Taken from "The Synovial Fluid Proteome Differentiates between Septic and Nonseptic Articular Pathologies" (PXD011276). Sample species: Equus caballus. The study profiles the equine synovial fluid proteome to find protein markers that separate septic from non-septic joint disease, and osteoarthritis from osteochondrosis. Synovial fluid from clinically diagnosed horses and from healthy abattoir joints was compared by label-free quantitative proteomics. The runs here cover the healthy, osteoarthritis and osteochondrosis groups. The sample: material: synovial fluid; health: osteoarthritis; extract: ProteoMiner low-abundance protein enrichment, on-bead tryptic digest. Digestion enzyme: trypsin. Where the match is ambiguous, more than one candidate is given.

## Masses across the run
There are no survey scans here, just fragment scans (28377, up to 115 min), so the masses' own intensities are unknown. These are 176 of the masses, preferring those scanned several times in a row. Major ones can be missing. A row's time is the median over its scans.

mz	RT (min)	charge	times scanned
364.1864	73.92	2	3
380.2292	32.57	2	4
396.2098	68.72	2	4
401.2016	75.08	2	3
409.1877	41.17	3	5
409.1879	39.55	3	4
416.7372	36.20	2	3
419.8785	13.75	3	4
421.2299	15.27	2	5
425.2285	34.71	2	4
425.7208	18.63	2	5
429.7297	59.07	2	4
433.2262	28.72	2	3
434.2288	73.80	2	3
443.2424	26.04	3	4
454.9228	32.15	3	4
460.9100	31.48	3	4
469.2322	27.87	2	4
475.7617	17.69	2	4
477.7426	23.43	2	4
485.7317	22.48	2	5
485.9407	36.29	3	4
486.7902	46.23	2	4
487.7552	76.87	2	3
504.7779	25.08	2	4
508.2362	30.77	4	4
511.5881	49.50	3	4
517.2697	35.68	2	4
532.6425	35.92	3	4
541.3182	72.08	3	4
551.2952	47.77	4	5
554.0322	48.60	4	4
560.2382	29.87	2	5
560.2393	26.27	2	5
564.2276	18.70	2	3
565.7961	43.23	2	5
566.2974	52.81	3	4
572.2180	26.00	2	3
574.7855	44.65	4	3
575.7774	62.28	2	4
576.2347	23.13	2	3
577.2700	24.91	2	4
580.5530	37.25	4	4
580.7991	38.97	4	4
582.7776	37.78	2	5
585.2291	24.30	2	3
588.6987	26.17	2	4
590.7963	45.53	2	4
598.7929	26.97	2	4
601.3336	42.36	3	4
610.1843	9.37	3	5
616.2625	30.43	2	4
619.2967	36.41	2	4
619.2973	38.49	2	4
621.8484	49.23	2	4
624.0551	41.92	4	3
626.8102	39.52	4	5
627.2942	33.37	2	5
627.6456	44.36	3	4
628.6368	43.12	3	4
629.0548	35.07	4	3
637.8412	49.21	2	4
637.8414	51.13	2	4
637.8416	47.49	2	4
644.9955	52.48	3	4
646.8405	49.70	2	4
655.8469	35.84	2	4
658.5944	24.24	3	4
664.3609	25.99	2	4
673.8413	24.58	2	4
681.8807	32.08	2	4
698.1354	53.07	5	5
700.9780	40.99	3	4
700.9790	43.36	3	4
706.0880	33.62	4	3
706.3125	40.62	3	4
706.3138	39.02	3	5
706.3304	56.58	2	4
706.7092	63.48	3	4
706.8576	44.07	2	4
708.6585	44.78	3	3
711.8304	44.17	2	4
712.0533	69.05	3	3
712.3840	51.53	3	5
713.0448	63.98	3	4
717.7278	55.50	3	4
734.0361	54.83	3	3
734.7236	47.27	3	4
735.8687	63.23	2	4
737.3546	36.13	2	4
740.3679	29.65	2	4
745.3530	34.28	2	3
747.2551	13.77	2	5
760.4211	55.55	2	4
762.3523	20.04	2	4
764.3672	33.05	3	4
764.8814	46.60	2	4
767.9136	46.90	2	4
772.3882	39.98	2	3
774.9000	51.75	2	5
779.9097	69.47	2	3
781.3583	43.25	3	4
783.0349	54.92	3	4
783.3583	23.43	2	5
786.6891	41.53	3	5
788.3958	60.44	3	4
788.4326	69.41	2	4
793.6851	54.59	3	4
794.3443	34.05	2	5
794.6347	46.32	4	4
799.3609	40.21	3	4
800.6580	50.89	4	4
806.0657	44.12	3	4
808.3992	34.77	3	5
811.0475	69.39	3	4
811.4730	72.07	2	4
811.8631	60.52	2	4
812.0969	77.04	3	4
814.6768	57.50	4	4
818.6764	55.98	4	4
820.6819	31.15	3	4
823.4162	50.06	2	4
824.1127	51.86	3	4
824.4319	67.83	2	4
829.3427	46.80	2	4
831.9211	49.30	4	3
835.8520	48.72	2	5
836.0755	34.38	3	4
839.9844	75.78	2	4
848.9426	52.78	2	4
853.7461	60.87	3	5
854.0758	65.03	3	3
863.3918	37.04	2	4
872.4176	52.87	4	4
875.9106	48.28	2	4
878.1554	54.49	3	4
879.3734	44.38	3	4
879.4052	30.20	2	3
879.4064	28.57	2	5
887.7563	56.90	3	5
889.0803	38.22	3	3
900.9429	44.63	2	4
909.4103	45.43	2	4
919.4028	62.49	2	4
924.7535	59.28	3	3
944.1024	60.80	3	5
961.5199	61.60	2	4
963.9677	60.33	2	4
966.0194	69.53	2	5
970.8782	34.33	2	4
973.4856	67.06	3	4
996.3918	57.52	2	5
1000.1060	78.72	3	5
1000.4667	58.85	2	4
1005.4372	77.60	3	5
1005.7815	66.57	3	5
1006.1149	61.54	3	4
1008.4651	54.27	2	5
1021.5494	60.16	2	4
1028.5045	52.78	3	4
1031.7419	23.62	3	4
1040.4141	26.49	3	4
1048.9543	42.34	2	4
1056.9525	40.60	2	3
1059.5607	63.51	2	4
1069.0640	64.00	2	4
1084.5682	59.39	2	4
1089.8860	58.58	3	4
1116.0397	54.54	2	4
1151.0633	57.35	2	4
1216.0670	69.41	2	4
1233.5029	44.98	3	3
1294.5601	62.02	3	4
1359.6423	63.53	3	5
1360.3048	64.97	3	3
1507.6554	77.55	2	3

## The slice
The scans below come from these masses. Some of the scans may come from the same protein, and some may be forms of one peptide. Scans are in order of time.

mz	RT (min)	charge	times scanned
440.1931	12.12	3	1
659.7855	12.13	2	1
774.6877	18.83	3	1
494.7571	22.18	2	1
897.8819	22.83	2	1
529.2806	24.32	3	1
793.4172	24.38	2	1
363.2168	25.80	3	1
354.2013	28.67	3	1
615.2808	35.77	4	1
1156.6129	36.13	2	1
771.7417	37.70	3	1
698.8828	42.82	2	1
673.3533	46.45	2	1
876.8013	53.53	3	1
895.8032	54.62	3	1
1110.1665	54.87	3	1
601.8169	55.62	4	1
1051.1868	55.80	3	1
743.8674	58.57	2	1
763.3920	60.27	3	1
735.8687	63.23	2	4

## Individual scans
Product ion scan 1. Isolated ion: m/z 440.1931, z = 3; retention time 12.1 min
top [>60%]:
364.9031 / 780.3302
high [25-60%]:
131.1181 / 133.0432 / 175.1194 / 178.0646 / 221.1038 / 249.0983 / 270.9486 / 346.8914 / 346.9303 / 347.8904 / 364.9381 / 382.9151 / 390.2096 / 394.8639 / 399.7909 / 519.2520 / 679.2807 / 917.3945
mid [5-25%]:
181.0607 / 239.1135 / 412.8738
Candidates:
1. LC[+57.0215]QHTC[+57.0215]ENTR (confidence 99%)
Protein: Fibulin-2 (FBLN2, F6YCN2)
Ion assignments: {"y1+": 175.1194, "y3+": 390.2096, "y4+": 519.2520, "y5+": 679.2807, "y6+": 780.3302, "y7+": 917.3945, "imm C(cam)": 133.0432}

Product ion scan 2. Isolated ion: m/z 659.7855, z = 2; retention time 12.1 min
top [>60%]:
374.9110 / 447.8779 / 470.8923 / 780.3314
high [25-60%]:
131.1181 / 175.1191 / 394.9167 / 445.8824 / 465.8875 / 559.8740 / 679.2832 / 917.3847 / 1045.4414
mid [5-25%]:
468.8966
The same neutral mass as scan 1, at another charge and at about the same time. Shared peaks include that scan's y1+, y5+, y6+ and y7+.
Candidates:
1. LC[+57.0215]QHTC[+57.0215]ENTR (confidence 99%)
Protein: Fibulin-2 (FBLN2, F6YCN2)
Ion assignments: {"y1+": 175.1191, "y5+": 679.2832, "y6+": 780.3314, "y7+": 917.3847, "y8+": 1045.4414}

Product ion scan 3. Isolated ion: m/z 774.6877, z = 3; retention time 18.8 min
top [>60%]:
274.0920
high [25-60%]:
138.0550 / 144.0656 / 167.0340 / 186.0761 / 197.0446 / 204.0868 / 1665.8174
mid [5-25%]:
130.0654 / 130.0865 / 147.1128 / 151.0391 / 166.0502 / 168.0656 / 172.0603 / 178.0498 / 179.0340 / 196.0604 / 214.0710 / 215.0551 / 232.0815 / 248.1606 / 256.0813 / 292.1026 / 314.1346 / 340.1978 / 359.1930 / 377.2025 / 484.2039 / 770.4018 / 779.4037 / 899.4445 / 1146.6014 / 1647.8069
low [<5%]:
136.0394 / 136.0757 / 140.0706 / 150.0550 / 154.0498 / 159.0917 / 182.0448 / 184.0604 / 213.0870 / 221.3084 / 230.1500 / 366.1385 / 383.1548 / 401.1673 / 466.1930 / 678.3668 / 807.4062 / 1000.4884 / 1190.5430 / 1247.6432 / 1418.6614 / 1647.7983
Candidates:
1. ETTSTPNKETTVETK, carrying O-linked sugar of composition HexNAc1Hex1NeuAc1 (+656.228 Da) at an undetermined site (confidence 90%)
Protein: Uncharacterized protein (A0A9L0TEW1)
Ion assignments: {"y1+": 147.1128, "y2+": 248.1606, "y3+": 377.2025, "y6+": 678.3668, "y7+": 807.4062, "y10+": 1146.6014, "y11+": 1247.6432, "b11+": 1190.5430, "b13+": 1418.6614, "y1-NH3+": 130.0865, "y2-H2O+": 230.1500, "y3-H2O+": 359.1930, "b2-H2O+": 213.0870, "b3-H2O+": 314.1346, "b4-H2O+": 401.1673, "HexNAc fragment": 138.0550, "HexNAc fragment": 144.0656, "HexNAc-2H2O": 168.0656, "HexNAc-H2O": 186.0761, "HexNAc": 204.0868, "NeuAc-H2O": 274.0920, "NeuAc": 292.1026, "HexHexNAc": 366.1385, "Y0+": 1665.8174, "PNK internal": 340.1978}

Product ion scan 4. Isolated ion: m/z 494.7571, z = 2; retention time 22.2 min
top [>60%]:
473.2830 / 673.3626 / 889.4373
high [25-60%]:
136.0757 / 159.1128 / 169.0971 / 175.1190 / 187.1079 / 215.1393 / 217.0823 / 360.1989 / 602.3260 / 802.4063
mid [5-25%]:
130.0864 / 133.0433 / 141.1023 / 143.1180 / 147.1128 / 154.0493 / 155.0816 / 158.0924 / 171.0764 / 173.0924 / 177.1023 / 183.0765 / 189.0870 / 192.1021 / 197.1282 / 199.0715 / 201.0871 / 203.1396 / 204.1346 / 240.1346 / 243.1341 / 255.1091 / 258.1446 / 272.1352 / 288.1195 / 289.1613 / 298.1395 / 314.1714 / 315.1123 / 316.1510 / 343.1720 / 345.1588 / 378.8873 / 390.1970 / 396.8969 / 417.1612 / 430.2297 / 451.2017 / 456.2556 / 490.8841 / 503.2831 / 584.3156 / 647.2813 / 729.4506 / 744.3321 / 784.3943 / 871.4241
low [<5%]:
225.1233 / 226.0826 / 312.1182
Candidates:
1. VSEAELANR (confidence 99%)
Protein: Fibulin-2 (FBLN2, F6YCN2)
Ion assignments: {"y1+": 175.1190, "y2+": 289.1613, "y3+": 360.1989, "y4+": 473.2830, "y5+": 602.3260, "y6+": 673.3626, "y7+": 802.4063, "y8+": 889.4373, "b2+": 187.1079, "b3+": 316.1510, "y1-NH3+": 158.0924, "y2-NH3+": 272.1352, "y3-NH3+": 343.1720, "y4-NH3+": 456.2556, "y5-H2O+": 584.3156, "y7-H2O+": 784.3943, "y8-H2O+": 871.4241, "b2-H2O+": 169.0971, "b3-H2O+": 298.1395, "a2+": 159.1128, "EA-CO internal": 173.0924, "EA-H2O internal": 183.0765, "SE-CO internal": 189.0870, "SE-H2O internal": 199.0715, "EA internal": 201.0871, "EL-CO internal": 215.1393, "SE internal": 217.0823, "EL-H2O internal": 225.1233, "EL internal": 243.1341, "SEA internal": 288.1195, "AEL internal": 314.1714, "SEAE internal": 417.1612}

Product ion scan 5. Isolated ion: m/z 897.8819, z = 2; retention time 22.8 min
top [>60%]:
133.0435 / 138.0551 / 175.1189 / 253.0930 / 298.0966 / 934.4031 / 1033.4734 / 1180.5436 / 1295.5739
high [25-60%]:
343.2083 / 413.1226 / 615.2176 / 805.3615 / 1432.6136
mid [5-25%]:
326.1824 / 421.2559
Candidates:
1. TTC[+57.0215]HDFVEC[+57.0215]QSSPAR (confidence 99%)
Protein: Fibulin-2 (FBLN2, F6YCN2)
Ion assignments: {"y1+": 175.1189, "y3+": 343.2083, "y7+": 805.3615, "y8+": 934.4031, "y9+": 1033.4734, "y10+": 1180.5436, "y11+": 1295.5739, "y12+": 1432.6136, "b5+": 615.2176, "y3-NH3+": 326.1824, "HD internal": 253.0930, "C[+57.0215]H internal": 298.0966, "C[+57.0215]HD internal": 413.1226, "imm C(cam)": 133.0435}

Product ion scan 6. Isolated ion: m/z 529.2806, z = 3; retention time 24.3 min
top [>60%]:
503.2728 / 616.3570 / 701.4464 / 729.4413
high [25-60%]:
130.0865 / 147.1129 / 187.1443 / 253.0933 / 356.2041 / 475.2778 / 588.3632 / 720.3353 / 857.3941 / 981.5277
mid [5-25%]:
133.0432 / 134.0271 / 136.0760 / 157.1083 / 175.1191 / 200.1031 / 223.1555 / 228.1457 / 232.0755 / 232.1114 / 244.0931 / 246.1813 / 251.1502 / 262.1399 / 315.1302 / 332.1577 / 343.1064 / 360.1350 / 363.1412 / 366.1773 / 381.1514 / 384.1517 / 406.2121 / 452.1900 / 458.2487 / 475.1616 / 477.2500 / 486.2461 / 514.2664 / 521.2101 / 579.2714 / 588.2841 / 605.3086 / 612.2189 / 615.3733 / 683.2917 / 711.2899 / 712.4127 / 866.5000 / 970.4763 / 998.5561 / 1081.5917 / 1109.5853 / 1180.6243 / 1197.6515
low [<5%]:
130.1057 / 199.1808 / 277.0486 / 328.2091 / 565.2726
Candidates:
1. RAQFILHDQAC[+57.0215]VK (confidence 99%)
Protein: a variant or close relative of Complement C3 (C3, A0A9L0RG95)
Ion assignments: {"y1+": 147.1129, "y2+": 246.1813, "y3+": 406.2121, "y4+": 477.2500, "y5+": 605.3086, "y6+": 720.3353, "y7+": 857.3941, "y8+": 970.4763, "b2+": 228.1457, "b3+": 356.2041, "b4+": 503.2728, "b5+": 616.3570, "b6+": 729.4413, "b7+": 866.5000, "b8+": 981.5277, "b9+": 1109.5853, "b10+": 1180.6243, "y1-NH3+": 130.0865, "y5-NH3+": 588.2841, "b4-NH3+": 486.2461, "b6-NH3+": 712.4127, "a3+": 328.2091, "a4+": 475.2778, "a5+": 588.3632, "a6+": 701.4464, "a9+": 1081.5917, "AQ internal": 200.1031, "LH-CO internal": 223.1555, "AC[+57.0215] internal": 232.0755, "DQ internal": 244.0931, "LH internal": 251.1502, "HD internal": 253.0933, "DQA internal": 315.1302, "QAC[+57.0215] internal": 360.1350, "LHD internal": 366.1773, "HDQ internal": 381.1514, "HDQA internal": 452.1900, "DQAC[+57.0215] internal": 475.1616, "imm C(cam)": 133.0432}

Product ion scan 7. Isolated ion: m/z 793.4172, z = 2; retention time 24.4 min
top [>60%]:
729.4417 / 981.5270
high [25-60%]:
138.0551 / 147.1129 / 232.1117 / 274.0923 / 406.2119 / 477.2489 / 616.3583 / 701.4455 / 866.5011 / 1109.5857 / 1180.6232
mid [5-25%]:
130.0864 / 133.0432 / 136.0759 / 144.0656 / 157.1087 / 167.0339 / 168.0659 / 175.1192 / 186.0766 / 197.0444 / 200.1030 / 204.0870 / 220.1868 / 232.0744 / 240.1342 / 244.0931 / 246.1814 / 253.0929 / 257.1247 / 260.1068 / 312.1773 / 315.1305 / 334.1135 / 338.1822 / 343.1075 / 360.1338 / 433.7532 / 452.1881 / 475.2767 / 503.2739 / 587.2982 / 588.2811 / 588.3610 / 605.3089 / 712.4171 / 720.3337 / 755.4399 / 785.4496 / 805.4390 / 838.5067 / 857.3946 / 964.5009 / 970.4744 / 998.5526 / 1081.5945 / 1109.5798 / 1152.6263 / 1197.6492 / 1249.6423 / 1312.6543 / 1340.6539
The same neutral mass as scan 6, in a different charge state and at about the same time. Shared peaks include that scan's y1+, y2+, y3+, y4+, y5+, y6+, y7+ and y8+.
Candidates:
1. RAQFILHDQAC[+57.0215]VK (confidence 99%)
Protein: a variant or close relative of Complement C3 (C3, A0A9L0RG95)
Ion assignments: {"y1+": 147.1129, "y2+": 246.1814, "y3+": 406.2119, "y4+": 477.2489, "y5+": 605.3089, "y6+": 720.3337, "y7+": 857.3946, "y8+": 970.4744, "b4+": 503.2739, "b5+": 616.3583, "b6+": 729.4417, "b7+": 866.5011, "b7++": 433.7532, "b8+": 981.5270, "b9+": 1109.5857, "b10+": 1180.6232, "b11+": 1340.6539, "y1-NH3+": 130.0864, "y5-NH3+": 588.2811, "b6-NH3+": 712.4171, "b8-NH3+": 964.5009, "a4+": 475.2767, "a5+": 588.3610, "a6+": 701.4455, "a7+": 838.5067, "a9+": 1081.5945, "a10+": 1152.6263, "a11+": 1312.6543, "AQ internal": 200.1030, "AC[+57.0215] internal": 232.0744, "C[+57.0215]V-CO internal": 232.1117, "DQ internal": 244.0931, "HD internal": 253.0929, "C[+57.0215]V internal": 260.1068, "DQA internal": 315.1305, "QAC[+57.0215] internal": 360.1338, "HDQA internal": 452.1881, "imm C(cam)": 133.0432}

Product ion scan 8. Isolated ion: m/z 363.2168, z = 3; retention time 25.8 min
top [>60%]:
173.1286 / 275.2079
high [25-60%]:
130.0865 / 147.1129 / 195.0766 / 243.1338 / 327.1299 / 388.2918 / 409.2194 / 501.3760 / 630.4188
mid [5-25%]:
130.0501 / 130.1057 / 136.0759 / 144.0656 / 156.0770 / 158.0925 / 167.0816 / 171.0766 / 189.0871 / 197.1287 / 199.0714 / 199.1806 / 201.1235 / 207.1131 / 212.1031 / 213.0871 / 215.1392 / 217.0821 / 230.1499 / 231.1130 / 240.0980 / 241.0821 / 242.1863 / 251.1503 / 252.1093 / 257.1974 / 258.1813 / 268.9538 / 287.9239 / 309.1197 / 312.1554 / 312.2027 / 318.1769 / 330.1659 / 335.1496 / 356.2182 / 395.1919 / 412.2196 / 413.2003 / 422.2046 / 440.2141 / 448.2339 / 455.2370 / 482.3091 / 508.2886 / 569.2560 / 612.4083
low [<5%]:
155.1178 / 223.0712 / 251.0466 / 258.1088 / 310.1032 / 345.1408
Candidates:
1. QESLELIKK (confidence 99%)
Protein: Complement C3 (C3, A0A9L0RG95)
Ion assignments: {"y1+": 147.1129, "y2+": 275.2079, "y3+": 388.2918, "y4+": 501.3760, "y5+": 630.4188, "b2+": 258.1088, "b3+": 345.1408, "y1-NH3+": 130.0865, "y2-H2O+": 257.1974, "y2-NH3+": 258.1813, "y5-H2O+": 612.4083, "b2-H2O+": 240.0980, "b2-NH3+": 241.0821, "b3-H2O+": 327.1299, "b4-H2O+": 440.2141, "b5-H2O+": 569.2560, "ESL-H2O internal": 312.1554, "ESL internal": 330.1659, "LEL internal": 356.2182}

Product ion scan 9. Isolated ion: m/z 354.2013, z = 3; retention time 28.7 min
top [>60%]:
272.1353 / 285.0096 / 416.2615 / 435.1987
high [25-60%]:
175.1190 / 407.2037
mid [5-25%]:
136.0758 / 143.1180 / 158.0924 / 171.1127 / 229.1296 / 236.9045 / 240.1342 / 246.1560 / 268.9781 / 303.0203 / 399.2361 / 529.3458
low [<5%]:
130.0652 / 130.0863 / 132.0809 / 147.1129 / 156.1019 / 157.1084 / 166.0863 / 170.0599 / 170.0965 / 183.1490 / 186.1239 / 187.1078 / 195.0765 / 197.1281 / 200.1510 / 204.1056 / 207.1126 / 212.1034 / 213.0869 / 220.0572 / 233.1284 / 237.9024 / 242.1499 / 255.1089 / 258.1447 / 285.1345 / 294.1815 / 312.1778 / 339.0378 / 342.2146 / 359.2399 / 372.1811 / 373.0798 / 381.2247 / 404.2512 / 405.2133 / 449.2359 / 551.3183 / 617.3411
Candidates:
1. RDYPLGLAR (confidence 99%)
Protein: Complement C3 (C3, A0A9L0RG95)
Ion assignments: {"y1+": 175.1190, "y2+": 246.1560, "y3+": 359.2399, "y4+": 416.2615, "y5+": 529.3458, "b2+": 272.1353, "b3+": 435.1987, "y1-H2O+": 157.1084, "y1-NH3+": 158.0924, "y2-NH3+": 229.1296, "y3-NH3+": 342.2146, "y4-NH3+": 399.2361, "b2-NH3+": 255.1089, "a3+": 407.2037, "LG-CO internal": 143.1180, "LG internal": 171.1127, "GLA internal": 242.1499, "imm Y": 136.0758}

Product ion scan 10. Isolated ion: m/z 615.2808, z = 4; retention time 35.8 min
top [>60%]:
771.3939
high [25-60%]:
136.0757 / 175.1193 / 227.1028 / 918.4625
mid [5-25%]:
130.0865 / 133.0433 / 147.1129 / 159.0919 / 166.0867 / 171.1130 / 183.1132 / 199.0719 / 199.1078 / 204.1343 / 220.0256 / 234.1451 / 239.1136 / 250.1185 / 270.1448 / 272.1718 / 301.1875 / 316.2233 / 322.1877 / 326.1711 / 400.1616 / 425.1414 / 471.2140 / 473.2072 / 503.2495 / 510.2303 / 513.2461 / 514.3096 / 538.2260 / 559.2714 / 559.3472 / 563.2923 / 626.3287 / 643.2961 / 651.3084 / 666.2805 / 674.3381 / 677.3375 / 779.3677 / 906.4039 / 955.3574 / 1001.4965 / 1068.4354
Candidates:
1. LGDDHLQC[+57.0215]EPEVM[+15.9949]FPC[+57.0215]GRPGK (confidence 99%)
Protein: Vitamin K-dependent protein C (PROC, A0A3Q2HDL4)
Ion assignments: {"y1+": 147.1129, "y2+": 204.1343, "y3+": 301.1875, "y5+": 514.3096, "y6+": 674.3381, "y7+": 771.3939, "y8+": 918.4625, "b2+": 171.1130, "b5+": 538.2260, "b6+": 651.3084, "b7+": 779.3677, "b9+": 1068.4354, "y1-NH3+": 130.0865, "y9-CH4SO+": 1001.4965, "a5+": 510.2303, "PEV internal": 326.1711, "GDDH internal": 425.1414, "PC[+57.0215]GR internal": 471.2140, "PEVM[+15.9949] internal": 473.2072, "imm C(cam)": 133.0433}
Another precursor seems to contribute: FDHLITNVNDNYQPR (3+), giving y1+ 175.1193, y2+ 272.1718, b3+ 400.1616, b4+ 513.2461, y4+ 563.2923, b5+ 626.3287, y5+ 677.3375, y7+ 906.4039

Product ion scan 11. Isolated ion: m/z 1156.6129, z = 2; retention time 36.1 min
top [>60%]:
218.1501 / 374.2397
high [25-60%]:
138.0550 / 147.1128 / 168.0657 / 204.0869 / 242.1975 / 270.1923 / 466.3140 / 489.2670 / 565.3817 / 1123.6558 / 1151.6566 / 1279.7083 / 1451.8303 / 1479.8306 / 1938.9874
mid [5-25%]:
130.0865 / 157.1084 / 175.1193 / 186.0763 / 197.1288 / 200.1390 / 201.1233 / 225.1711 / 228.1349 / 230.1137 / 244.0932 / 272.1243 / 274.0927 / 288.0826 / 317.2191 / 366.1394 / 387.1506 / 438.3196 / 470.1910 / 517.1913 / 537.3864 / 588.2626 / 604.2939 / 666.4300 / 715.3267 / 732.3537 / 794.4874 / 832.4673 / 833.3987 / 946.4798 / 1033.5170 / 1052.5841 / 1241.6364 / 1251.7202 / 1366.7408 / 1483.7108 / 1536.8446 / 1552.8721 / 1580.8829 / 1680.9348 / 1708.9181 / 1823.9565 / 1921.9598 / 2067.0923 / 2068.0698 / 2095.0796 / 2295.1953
Candidates:
1. RIPVVTQGSNVQSLTQDDGVAK (confidence 99%)
Protein: Complement C3 (C3, A0A9L0RG95)
Ion assignments: {"y1+": 147.1128, "y2+": 218.1501, "y3+": 317.2191, "y4+": 374.2397, "y5+": 489.2670, "y6+": 604.2939, "y7+": 732.3537, "y8+": 833.3987, "y9+": 946.4798, "y10+": 1033.5170, "b2+": 270.1923, "b4+": 466.3140, "b5+": 565.3817, "b6+": 666.4300, "b7+": 794.4874, "b10+": 1052.5841, "b11+": 1151.6566, "b12+": 1279.7083, "b13+": 1366.7408, "b14+": 1479.8306, "b15+": 1580.8829, "b17+": 1823.9565, "b18+": 1938.9874, "b20+": 2095.0796, "y1-NH3+": 130.0865, "y2-H2O+": 200.1390, "y2-NH3+": 201.1233, "y7-NH3+": 715.3267, "b18-NH3+": 1921.9598, "a2+": 242.1975, "a4+": 438.3196, "a5+": 537.3864, "a11+": 1123.6558, "a12+": 1251.7202, "a14+": 1451.8303, "a15+": 1552.8721, "a20+": 2067.0923, "PV internal": 197.1288, "VQ internal": 228.1349, "TQ internal": 230.1137, "QD internal": 244.0932, "DGV internal": 272.1243, "DDG internal": 288.0826, "DDGV internal": 387.1506}

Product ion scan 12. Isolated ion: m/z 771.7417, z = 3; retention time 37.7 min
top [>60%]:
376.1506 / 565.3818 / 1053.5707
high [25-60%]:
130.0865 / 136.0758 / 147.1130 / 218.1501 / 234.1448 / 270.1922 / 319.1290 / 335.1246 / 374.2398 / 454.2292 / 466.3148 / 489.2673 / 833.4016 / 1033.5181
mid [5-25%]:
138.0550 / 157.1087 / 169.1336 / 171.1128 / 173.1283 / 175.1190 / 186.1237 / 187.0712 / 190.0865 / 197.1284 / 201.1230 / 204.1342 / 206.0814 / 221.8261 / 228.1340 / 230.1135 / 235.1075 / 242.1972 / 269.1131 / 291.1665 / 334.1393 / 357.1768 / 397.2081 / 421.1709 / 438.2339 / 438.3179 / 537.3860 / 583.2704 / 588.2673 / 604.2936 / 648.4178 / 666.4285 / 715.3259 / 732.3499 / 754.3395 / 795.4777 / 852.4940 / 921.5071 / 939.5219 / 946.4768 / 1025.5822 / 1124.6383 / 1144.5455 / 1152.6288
Compared with scan 11, this peptide measures about 0.99 Da heavier. The peaks in common include that scan's y2+, y4+, y5+, y6+, y7+, y8+, y9+ and y10+. Shifted by that mass: that scan's b7+ to 795.4777, b10+ to 1053.5707, b11+ to 1152.6288.
Candidates:
1. RIPVVTQ[+0.9840]GSNVQSLTQDDGVAK (confidence 99%)
Protein: Complement C3 (C3, A0A9L0RG95)
Ion assignments: {"y1+": 147.1130, "y2+": 218.1501, "y4+": 374.2398, "y5+": 489.2673, "y6+": 604.2936, "y7+": 732.3499, "y8+": 833.4016, "y9+": 946.4768, "y10+": 1033.5181, "b2+": 270.1922, "b4+": 466.3148, "b5+": 565.3818, "b6+": 666.4285, "b7+": 795.4777, "b8+": 852.4940, "b9+": 939.5219, "b10+": 1053.5707, "b11+": 1152.6288, "y1-NH3+": 130.0865, "y2-NH3+": 201.1230, "y7-NH3+": 715.3259, "y11-NH3+": 1144.5455, "b3-H2O++": 175.1190, "b6-H2O+": 648.4178, "b9-H2O+": 921.5071, "a2+": 242.1972, "a4+": 438.3179, "a5+": 537.3860, "a11+": 1124.6383, "PV-CO internal": 169.1336, "VA internal": 171.1128, "Q[+0.9840]G internal": 187.0712, "PV internal": 197.1284, "VQ internal": 228.1340, "TQ internal": 230.1135}

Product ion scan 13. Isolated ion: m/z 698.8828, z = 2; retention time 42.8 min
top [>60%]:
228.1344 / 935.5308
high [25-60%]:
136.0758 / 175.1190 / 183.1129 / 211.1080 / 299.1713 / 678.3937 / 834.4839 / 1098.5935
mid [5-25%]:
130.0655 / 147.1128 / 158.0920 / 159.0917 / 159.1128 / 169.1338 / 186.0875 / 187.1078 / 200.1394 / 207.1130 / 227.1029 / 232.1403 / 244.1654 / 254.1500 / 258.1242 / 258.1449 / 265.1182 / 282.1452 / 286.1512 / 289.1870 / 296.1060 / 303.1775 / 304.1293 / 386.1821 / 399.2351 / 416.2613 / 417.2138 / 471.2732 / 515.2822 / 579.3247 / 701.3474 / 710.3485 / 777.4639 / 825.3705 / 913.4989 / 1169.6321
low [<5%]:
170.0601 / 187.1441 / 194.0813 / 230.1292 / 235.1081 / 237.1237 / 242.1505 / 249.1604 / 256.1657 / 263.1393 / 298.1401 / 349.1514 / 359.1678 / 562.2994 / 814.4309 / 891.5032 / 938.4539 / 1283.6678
Candidates:
1. LNAYTGVVYLQR (confidence 99%)
Protein: Fibulin-2 (FBLN2, F6YCN2)
Ion assignments: {"y1+": 175.1190, "y2+": 303.1775, "y3+": 416.2613, "y4+": 579.3247, "y5+": 678.3937, "y6+": 777.4639, "y7+": 834.4839, "y8+": 935.5308, "y9+": 1098.5935, "y10+": 1169.6321, "y11+": 1283.6678, "b2+": 228.1344, "b3+": 299.1713, "y1-NH3+": 158.0920, "y2-NH3+": 286.1512, "y3-NH3+": 399.2351, "y4-NH3+": 562.2994, "b2-NH3+": 211.1080, "b3-NH3+": 282.1452, "a2+": 200.1394, "NA internal": 186.0875, "AY-CO internal": 207.1130, "AY internal": 235.1081, "YT-CO internal": 237.1237, "LQ internal": 242.1505, "GVV internal": 256.1657, "TGV internal": 258.1449, "VY internal": 263.1393, "YT internal": 265.1182, "NAY internal": 349.1514, "imm Y": 136.0758}

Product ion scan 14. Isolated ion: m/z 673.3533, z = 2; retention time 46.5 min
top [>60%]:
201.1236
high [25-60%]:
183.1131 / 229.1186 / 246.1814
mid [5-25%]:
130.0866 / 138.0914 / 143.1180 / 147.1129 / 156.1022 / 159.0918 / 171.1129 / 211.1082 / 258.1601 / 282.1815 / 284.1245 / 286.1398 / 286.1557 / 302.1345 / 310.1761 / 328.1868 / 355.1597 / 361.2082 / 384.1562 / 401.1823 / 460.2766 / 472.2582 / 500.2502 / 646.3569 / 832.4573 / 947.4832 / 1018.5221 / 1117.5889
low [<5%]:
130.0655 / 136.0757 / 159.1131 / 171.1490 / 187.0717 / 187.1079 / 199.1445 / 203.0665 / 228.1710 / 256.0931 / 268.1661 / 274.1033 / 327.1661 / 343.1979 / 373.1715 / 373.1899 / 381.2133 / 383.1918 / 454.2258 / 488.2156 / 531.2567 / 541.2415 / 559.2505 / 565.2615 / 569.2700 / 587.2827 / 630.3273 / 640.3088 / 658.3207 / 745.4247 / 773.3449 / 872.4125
Candidates:
1. EVVADSVWVDVK (confidence 99%)
Protein: Complement C3 (C3, A0A9L0RG95)
Ion assignments: {"y1+": 147.1129, "y2+": 246.1814, "y3+": 361.2082, "y4+": 460.2766, "y5+": 646.3569, "y6+": 745.4247, "y7+": 832.4573, "y8+": 947.4832, "y9+": 1018.5221, "y10+": 1117.5889, "b2+": 229.1186, "b3+": 328.1868, "y1-NH3+": 130.0866, "y2-H2O+": 228.1710, "y3-H2O+": 343.1979, "b2-H2O+": 211.1082, "b3-H2O+": 310.1761, "b4-H2O+": 381.2133, "a2+": 201.1236, "VA-CO internal": 143.1180, "SV-CO internal": 159.1131, "VA internal": 171.1129, "VV-CO internal": 171.1490, "AD internal": 187.0717, "SV internal": 187.1079, "VV internal": 199.1445, "DS internal": 203.0665, "ADS-H2O internal": 256.0931, "VW-CO internal": 258.1601, "ADS internal": 274.1033, "DSV-H2O internal": 284.1245, "VAD internal": 286.1398, "VW internal": 286.1557, "DSV internal": 302.1345, "VADS internal": 373.1715, "SVW internal": 373.1899, "WVD internal": 401.1823, "SVWV internal": 472.2582, "DSVW internal": 488.2156, "VWVD internal": 500.2502, "imm W": 159.0918}

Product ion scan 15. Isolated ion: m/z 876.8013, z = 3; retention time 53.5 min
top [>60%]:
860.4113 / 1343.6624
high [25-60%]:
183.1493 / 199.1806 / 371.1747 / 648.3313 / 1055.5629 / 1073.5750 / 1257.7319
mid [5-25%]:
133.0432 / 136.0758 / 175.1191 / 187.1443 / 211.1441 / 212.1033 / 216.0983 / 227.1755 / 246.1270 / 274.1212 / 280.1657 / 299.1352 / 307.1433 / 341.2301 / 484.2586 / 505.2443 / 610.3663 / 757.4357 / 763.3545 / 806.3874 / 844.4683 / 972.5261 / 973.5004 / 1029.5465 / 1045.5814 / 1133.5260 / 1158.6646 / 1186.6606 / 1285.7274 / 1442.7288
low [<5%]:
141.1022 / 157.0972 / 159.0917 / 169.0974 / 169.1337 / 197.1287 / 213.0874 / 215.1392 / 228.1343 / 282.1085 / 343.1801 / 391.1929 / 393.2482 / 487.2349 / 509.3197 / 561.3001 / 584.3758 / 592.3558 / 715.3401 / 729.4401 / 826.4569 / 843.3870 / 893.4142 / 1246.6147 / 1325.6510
Candidates:
1. LARPATFSQTIVPIC[+57.0215]LPDSGLSER (confidence 99%)
Protein: Vitamin K-dependent protein C (PROC, A0A3Q2HDL4)
Ion assignments: {"y1+": 175.1191, "y3+": 391.1929, "y5+": 561.3001, "y6+": 648.3313, "y7+": 763.3545, "y8+": 860.4113, "y9+": 973.5004, "y10+": 1133.5260, "y11+": 1246.6147, "y12+": 1343.6624, "y13+": 1442.7288, "b3+": 341.2301, "b5+": 509.3197, "b6+": 610.3663, "b7+": 757.4357, "b8+": 844.4683, "b9+": 972.5261, "b10+": 1073.5750, "b11+": 1186.6606, "b12+": 1285.7274, "y8-NH3+": 843.3870, "y12-H2O+": 1325.6510, "b6-H2O+": 592.3558, "b8-H2O+": 826.4569, "b10-H2O+": 1055.5629, "a7+": 729.4401, "a10+": 1045.5814, "a11+": 1158.6646, "a12+": 1257.7319, "PA-CO internal": 141.1022, "PA internal": 169.0974, "VP-CO internal": 169.1337, "PI-CO internal": 183.1493, "TI-CO internal": 187.1443, "VP internal": 197.1287, "PI internal": 211.1441, "PD internal": 213.0874, "TI internal": 215.1392, "SQ internal": 216.0983, "IC[+57.0215]-CO internal": 246.1270, "IC[+57.0215] internal": 274.1212, "PIC[+57.0215] internal": 371.1747, "PIC[+57.0215]L internal": 484.2586, "imm C(cam)": 133.0432}

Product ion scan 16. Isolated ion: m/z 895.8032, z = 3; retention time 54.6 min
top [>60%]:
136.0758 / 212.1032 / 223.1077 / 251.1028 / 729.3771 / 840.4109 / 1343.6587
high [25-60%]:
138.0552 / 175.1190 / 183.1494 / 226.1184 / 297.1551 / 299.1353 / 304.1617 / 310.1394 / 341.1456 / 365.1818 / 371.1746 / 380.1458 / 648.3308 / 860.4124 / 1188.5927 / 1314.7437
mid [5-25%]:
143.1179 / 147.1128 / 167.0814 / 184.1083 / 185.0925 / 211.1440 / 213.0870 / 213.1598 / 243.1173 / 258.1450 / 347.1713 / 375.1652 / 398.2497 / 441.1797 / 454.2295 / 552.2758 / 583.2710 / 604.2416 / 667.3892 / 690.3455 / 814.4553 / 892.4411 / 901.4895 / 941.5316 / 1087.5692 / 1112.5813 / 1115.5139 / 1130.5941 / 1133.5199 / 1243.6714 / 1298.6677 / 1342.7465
Against scan 15, this peptide measures about 57.01 Da heavier. The peaks in common include that scan's y1+, y6+, y8+, y10+ and y12+. Moved by the same mass: scan 15's b7+ to 814.4553, b8+ to 901.4895, b10+ to 1130.5941, b11+ to 1243.6714, b12+ to 1342.7465.
Candidates:
1. [+57.0215]-LARPATFSQTIVPIC[+57.0215]LPDSGLSER (confidence 65%)
Protein: Vitamin K-dependent protein C (PROC, A0A3Q2HDL4), if the peptide is right
Ion assignments: {"y1+": 175.1190, "y2+": 304.1617, "y6+": 648.3308, "y8+": 860.4124, "y10+": 1133.5199, "y12+": 1343.6587, "b3+": 398.2497, "b6+": 667.3892, "b7+": 814.4553, "b8+": 901.4895, "b10+": 1130.5941, "b11+": 1243.6714, "b12+": 1342.7465, "y10-H2O+": 1115.5139, "b10-H2O+": 1112.5813, "a1+": 143.1179, "a12+": 1314.7437, "SGL internal": 258.1450, "PIC[+57.0215] internal": 371.1746}

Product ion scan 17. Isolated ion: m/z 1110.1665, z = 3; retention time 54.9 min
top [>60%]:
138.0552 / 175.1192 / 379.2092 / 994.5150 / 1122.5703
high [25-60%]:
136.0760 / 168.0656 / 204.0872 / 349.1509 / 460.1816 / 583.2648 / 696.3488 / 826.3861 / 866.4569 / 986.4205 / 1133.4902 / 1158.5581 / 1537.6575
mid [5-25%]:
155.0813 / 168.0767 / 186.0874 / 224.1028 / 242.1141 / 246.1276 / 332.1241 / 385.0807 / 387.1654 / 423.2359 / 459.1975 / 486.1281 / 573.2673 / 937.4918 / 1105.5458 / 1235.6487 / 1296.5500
Candidates:
1. QGYQLAEDGHTC[+57.0215]TDIDEC[+57.0215]IQGAGILC[+57.0215]TFR (confidence 90%)
Protein: Fibulin-2 (FBLN2, F6YCN2)
Ion assignments: {"y1+": 175.1192, "y3+": 423.2359, "y4+": 583.2648, "y5+": 696.3488, "y7+": 866.4569, "y8+": 937.4918, "y9+": 994.5150, "y10+": 1122.5703, "y11+": 1235.6487, "b2+": 186.0874, "b3+": 349.1509, "y10-NH3+": 1105.5458, "b2-H2O+": 168.0767, "b3-NH3+": 332.1241, "b4-H2O+": 459.1975, "b4-NH3+": 460.1816, "b5-NH3+": 573.2673, "imm Y": 136.0760}

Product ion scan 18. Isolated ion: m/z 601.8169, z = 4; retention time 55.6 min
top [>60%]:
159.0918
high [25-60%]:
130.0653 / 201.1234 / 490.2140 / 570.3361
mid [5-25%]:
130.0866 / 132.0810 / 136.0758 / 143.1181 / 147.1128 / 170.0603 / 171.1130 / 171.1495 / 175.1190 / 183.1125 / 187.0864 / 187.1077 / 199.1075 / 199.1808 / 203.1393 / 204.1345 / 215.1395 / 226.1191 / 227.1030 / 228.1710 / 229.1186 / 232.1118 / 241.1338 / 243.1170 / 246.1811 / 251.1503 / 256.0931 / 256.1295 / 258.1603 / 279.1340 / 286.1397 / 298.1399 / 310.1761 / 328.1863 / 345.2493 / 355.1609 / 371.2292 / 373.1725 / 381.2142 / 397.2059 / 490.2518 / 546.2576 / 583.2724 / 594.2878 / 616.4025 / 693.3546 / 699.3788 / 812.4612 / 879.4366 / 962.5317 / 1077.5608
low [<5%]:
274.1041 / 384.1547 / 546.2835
Compared with scan 14, this peptide measures about 1058.55 Da heavier. The peaks in common include scan 14's b2+, b3+, y1+ and y2+.
Candidates:
1. EVVADSVWVDVKDSC[+57.0215]VGTLVVK (confidence 90%)
Protein: Complement C3 (C3, A0A9L0RG95)
Ion assignments: {"y1+": 147.1128, "y2+": 246.1811, "y3+": 345.2493, "y6+": 616.4025, "y9+": 962.5317, "y10+": 1077.5608, "b2+": 229.1186, "b3+": 328.1863, "y1-NH3+": 130.0866, "y2-H2O+": 228.1710, "b3-H2O+": 310.1761, "b4-H2O+": 381.2142, "b6-H2O+": 583.2724, "a2+": 201.1234, "ADS-H2O internal": 256.0931, "ADS internal": 274.1041, "VAD internal": 286.1397, "VGTL internal": 371.2292, "VADS internal": 373.1725, "imm W": 159.0918}

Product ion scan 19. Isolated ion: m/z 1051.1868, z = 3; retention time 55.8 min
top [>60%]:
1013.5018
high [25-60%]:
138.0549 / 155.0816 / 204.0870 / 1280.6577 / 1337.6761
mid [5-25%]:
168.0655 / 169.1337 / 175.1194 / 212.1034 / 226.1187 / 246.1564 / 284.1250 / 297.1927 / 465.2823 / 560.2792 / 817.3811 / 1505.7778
Candidates:
1. EWLAAGGPEGLDGPPAAGPAGPGLPVQEGGAEAR (confidence 60%)
Protein: Fibulin-2 (FBLN2, F6YCN2), if the peptide is right
Ion assignments: {"y1+": 175.1194, "y2+": 246.1564, "y6+": 560.2792, "y8+": 817.3811, "y10+": 1013.5018, "y13+": 1280.6577, "y14+": 1337.6761, "y16+": 1505.7778, "GP internal": 155.0816, "GGP internal": 212.1034, "AGP internal": 226.1187, "GPE internal": 284.1250}

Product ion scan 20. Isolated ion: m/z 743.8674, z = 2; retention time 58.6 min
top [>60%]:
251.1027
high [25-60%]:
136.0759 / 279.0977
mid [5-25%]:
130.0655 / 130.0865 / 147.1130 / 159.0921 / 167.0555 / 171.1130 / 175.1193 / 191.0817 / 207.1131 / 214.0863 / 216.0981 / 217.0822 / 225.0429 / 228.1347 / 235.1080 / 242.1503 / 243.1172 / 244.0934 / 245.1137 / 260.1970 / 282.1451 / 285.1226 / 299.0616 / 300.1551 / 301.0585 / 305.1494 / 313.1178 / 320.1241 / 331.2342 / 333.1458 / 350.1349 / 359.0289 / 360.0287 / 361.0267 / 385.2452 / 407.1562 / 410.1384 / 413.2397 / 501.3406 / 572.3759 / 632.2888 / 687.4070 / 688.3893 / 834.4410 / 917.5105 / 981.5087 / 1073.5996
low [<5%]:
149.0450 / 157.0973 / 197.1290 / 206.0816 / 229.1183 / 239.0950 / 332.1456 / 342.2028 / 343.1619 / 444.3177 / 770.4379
Candidates:
1. DYAGVFM[+15.9949]DAGLALK (confidence 99%)
Protein: Complement C3 (C3, A0A9L0RG95)
Ion assignments: {"y1+": 147.1130, "y2+": 260.1970, "y3+": 331.2342, "y4+": 444.3177, "y5+": 501.3406, "y6+": 572.3759, "y7+": 687.4070, "y8+": 834.4410, "y9+": 981.5087, "b2+": 279.0977, "b3+": 350.1349, "b4+": 407.1562, "y1-NH3+": 130.0865, "y8-CH4SO+": 770.4379, "y9-CH4SO+": 917.5105, "y11-CH4SO+": 1073.5996, "a2+": 251.1027, "GV internal": 157.0973, "GL internal": 171.1130, "YA-CO internal": 207.1131, "AGV internal": 228.1347, "YA internal": 235.1080, "AGL internal": 242.1503, "DAG internal": 244.0934, "FM[+15.9949]D internal": 410.1384, "imm Y": 136.0759}

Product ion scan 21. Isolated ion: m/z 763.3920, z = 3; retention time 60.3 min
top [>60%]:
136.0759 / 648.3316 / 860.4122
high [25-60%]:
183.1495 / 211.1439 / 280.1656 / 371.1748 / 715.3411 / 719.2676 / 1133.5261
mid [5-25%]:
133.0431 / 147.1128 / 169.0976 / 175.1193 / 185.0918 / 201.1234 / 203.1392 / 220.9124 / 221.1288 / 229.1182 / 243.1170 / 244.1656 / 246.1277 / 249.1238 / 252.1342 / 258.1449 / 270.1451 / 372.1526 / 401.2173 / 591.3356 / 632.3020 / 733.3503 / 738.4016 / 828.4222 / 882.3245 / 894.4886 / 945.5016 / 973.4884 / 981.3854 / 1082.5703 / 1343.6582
Compared with scan 15, this peptide measures about 340.23 Da lighter. Recurring here: scan 15's y1+, y6+, y8+, y9+, y10+ and y12+. Shifted by that mass: that scan's b5+ to 169.0976 (b2+ here), b6+ to 270.1451 (b3+ here), b9+ to 632.3020 (b6+ here), b10+ to 733.3503 (b7+ here), b12+ to 945.5016 (b9+ here).
Candidates:
1. PATFSQTIVPIC[+57.0215]LPDSGLSER (confidence 99%)
Protein: Vitamin K-dependent protein C (PROC, A0A3Q2HDL4)
Ion assignments: {"y1+": 175.1193, "y6+": 648.3316, "y8+": 860.4122, "y9+": 973.4884, "y10+": 1133.5261, "y12+": 1343.6582, "b2+": 169.0976, "b3+": 270.1451, "b6+": 632.3020, "b7+": 733.3503, "b9+": 945.5016, "b3-H2O+": 252.1342, "b7-H2O+": 715.3411, "b8-H2O+": 828.4222, "PI-CO internal": 183.1495, "LS internal": 201.1234, "PI internal": 211.1439, "TF-CO internal": 221.1288, "TF internal": 249.1238, "SGL internal": 258.1449, "PIC[+57.0215] internal": 371.1748, "imm C(cam)": 133.0431}

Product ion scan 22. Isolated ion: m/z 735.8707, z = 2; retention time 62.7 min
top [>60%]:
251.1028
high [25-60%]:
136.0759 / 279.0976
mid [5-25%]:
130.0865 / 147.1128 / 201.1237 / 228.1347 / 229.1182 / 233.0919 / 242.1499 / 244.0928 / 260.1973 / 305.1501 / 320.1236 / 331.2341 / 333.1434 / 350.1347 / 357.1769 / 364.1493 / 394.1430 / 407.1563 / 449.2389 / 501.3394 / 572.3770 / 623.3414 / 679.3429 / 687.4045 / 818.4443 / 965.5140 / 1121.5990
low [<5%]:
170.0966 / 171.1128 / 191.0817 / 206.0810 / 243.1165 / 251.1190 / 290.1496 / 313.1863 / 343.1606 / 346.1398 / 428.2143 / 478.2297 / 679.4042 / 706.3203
Against scan 20, this peptide measures about 15.99 Da lighter. Shared peaks include scan 20's b3+, b4+, y1+, y2+, y3+, y5+, y6+ and y7+. Moved by the same mass: that scan's y8+ to 818.4443, y9+ to 965.5140.
Candidates:
1. DYAGVFMDAGLALK (confidence 99%)
Protein: Complement C3 (C3, A0A9L0RG95)
Ion assignments: {"y1+": 147.1128, "y2+": 260.1973, "y3+": 331.2341, "y5+": 501.3394, "y6+": 572.3770, "y7+": 687.4045, "y8+": 818.4443, "y9+": 965.5140, "y11+": 1121.5990, "b2+": 279.0976, "b3+": 350.1347, "b4+": 407.1563, "y1-NH3+": 130.0865, "a2+": 251.1028, "GL internal": 171.1128, "AGV internal": 228.1347, "AGL internal": 242.1499, "DAG internal": 244.0928, "AGLA internal": 313.1863, "DAGL internal": 357.1769, "FMD internal": 394.1430, "imm Y": 136.0759}

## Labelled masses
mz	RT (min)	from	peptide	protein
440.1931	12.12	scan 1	LC[+57.0215]QHTC[+57.0215]ENTR	FBLN2
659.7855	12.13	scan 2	LC[+57.0215]QHTC[+57.0215]ENTR	FBLN2
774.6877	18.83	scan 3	ETTSTPNKETTVETK and O-linked sugar of composition HexNAc1Hex1NeuAc1 (+656.228 Da), position not fixed by the fragments	Uncharacterized protein (A0A9L0TEW1)
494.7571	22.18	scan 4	VSEAELANR	FBLN2
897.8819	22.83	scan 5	TTC[+57.0215]HDFVEC[+57.0215]QSSPAR	FBLN2
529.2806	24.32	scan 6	RAQFILHDQAC[+57.0215]VK	a variant or close relative of Complement C3 (A0A9L0RG95)
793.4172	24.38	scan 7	RAQFILHDQAC[+57.0215]VK	a variant or close relative of Complement C3 (A0A9L0RG95)
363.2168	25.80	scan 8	QESLELIKK	Complement C3 (A0A9L0RG95)
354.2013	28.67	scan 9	RDYPLGLAR	Complement C3 (A0A9L0RG95)
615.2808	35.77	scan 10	LGDDHLQC[+57.0215]EPEVM[+15.9949]FPC[+57.0215]GRPGK	PROC
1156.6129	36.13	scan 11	RIPVVTQGSNVQSLTQDDGVAK	Complement C3 (A0A9L0RG95)
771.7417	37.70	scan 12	RIPVVTQ[+0.9840]GSNVQSLTQDDGVAK	Complement C3 (A0A9L0RG95)
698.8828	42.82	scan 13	LNAYTGVVYLQR	FBLN2
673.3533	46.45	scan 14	EVVADSVWVDVK	Complement C3 (A0A9L0RG95)
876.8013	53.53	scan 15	LARPATFSQTIVPIC[+57.0215]LPDSGLSER	PROC
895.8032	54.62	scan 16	[+57.0215]-LARPATFSQTIVPIC[+57.0215]LPDSGLSER (uncertain)	PROC, if the peptide is right
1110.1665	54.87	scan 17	QGYQLAEDGHTC[+57.0215]TDIDEC[+57.0215]IQGAGILC[+57.0215]TFR	FBLN2
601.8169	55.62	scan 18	EVVADSVWVDVKDSC[+57.0215]VGTLVVK	Complement C3 (A0A9L0RG95)
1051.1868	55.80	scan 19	EWLAAGGPEGLDGPPAAGPAGPGLPVQEGGAEAR (uncertain)	FBLN2, if the peptide is right
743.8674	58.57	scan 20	DYAGVFM[+15.9949]DAGLALK	Complement C3 (A0A9L0RG95)
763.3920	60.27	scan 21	PATFSQTIVPIC[+57.0215]LPDSGLSER	PROC
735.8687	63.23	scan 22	DYAGVFMDAGLALK	Complement C3 (A0A9L0RG95)

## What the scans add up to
- Scans 1, 2, 4, 5, 13 and 17: 5 peptides of Fibulin-2 (FBLN2, F6YCN2). These scans cover residues 576-584, 958-967, 1015-1043, 1117-1131 and 1181-1192 of its 1230 residues. Scan 19 may belong here too.
- Scans 6, 7, 8, 9, 11, 12, 14, 18, 20 and 22: 7 peptides of Complement C3 (C3, A0A9L0RG95) or of its close relatives.
- Scans 10, 15 and 21: 3 peptides of Vitamin K-dependent protein C (PROC, A0A3Q2HDL4). These scans cover residues 190-210 and 326-349 of its 478 residues. Scan 16 may belong here too.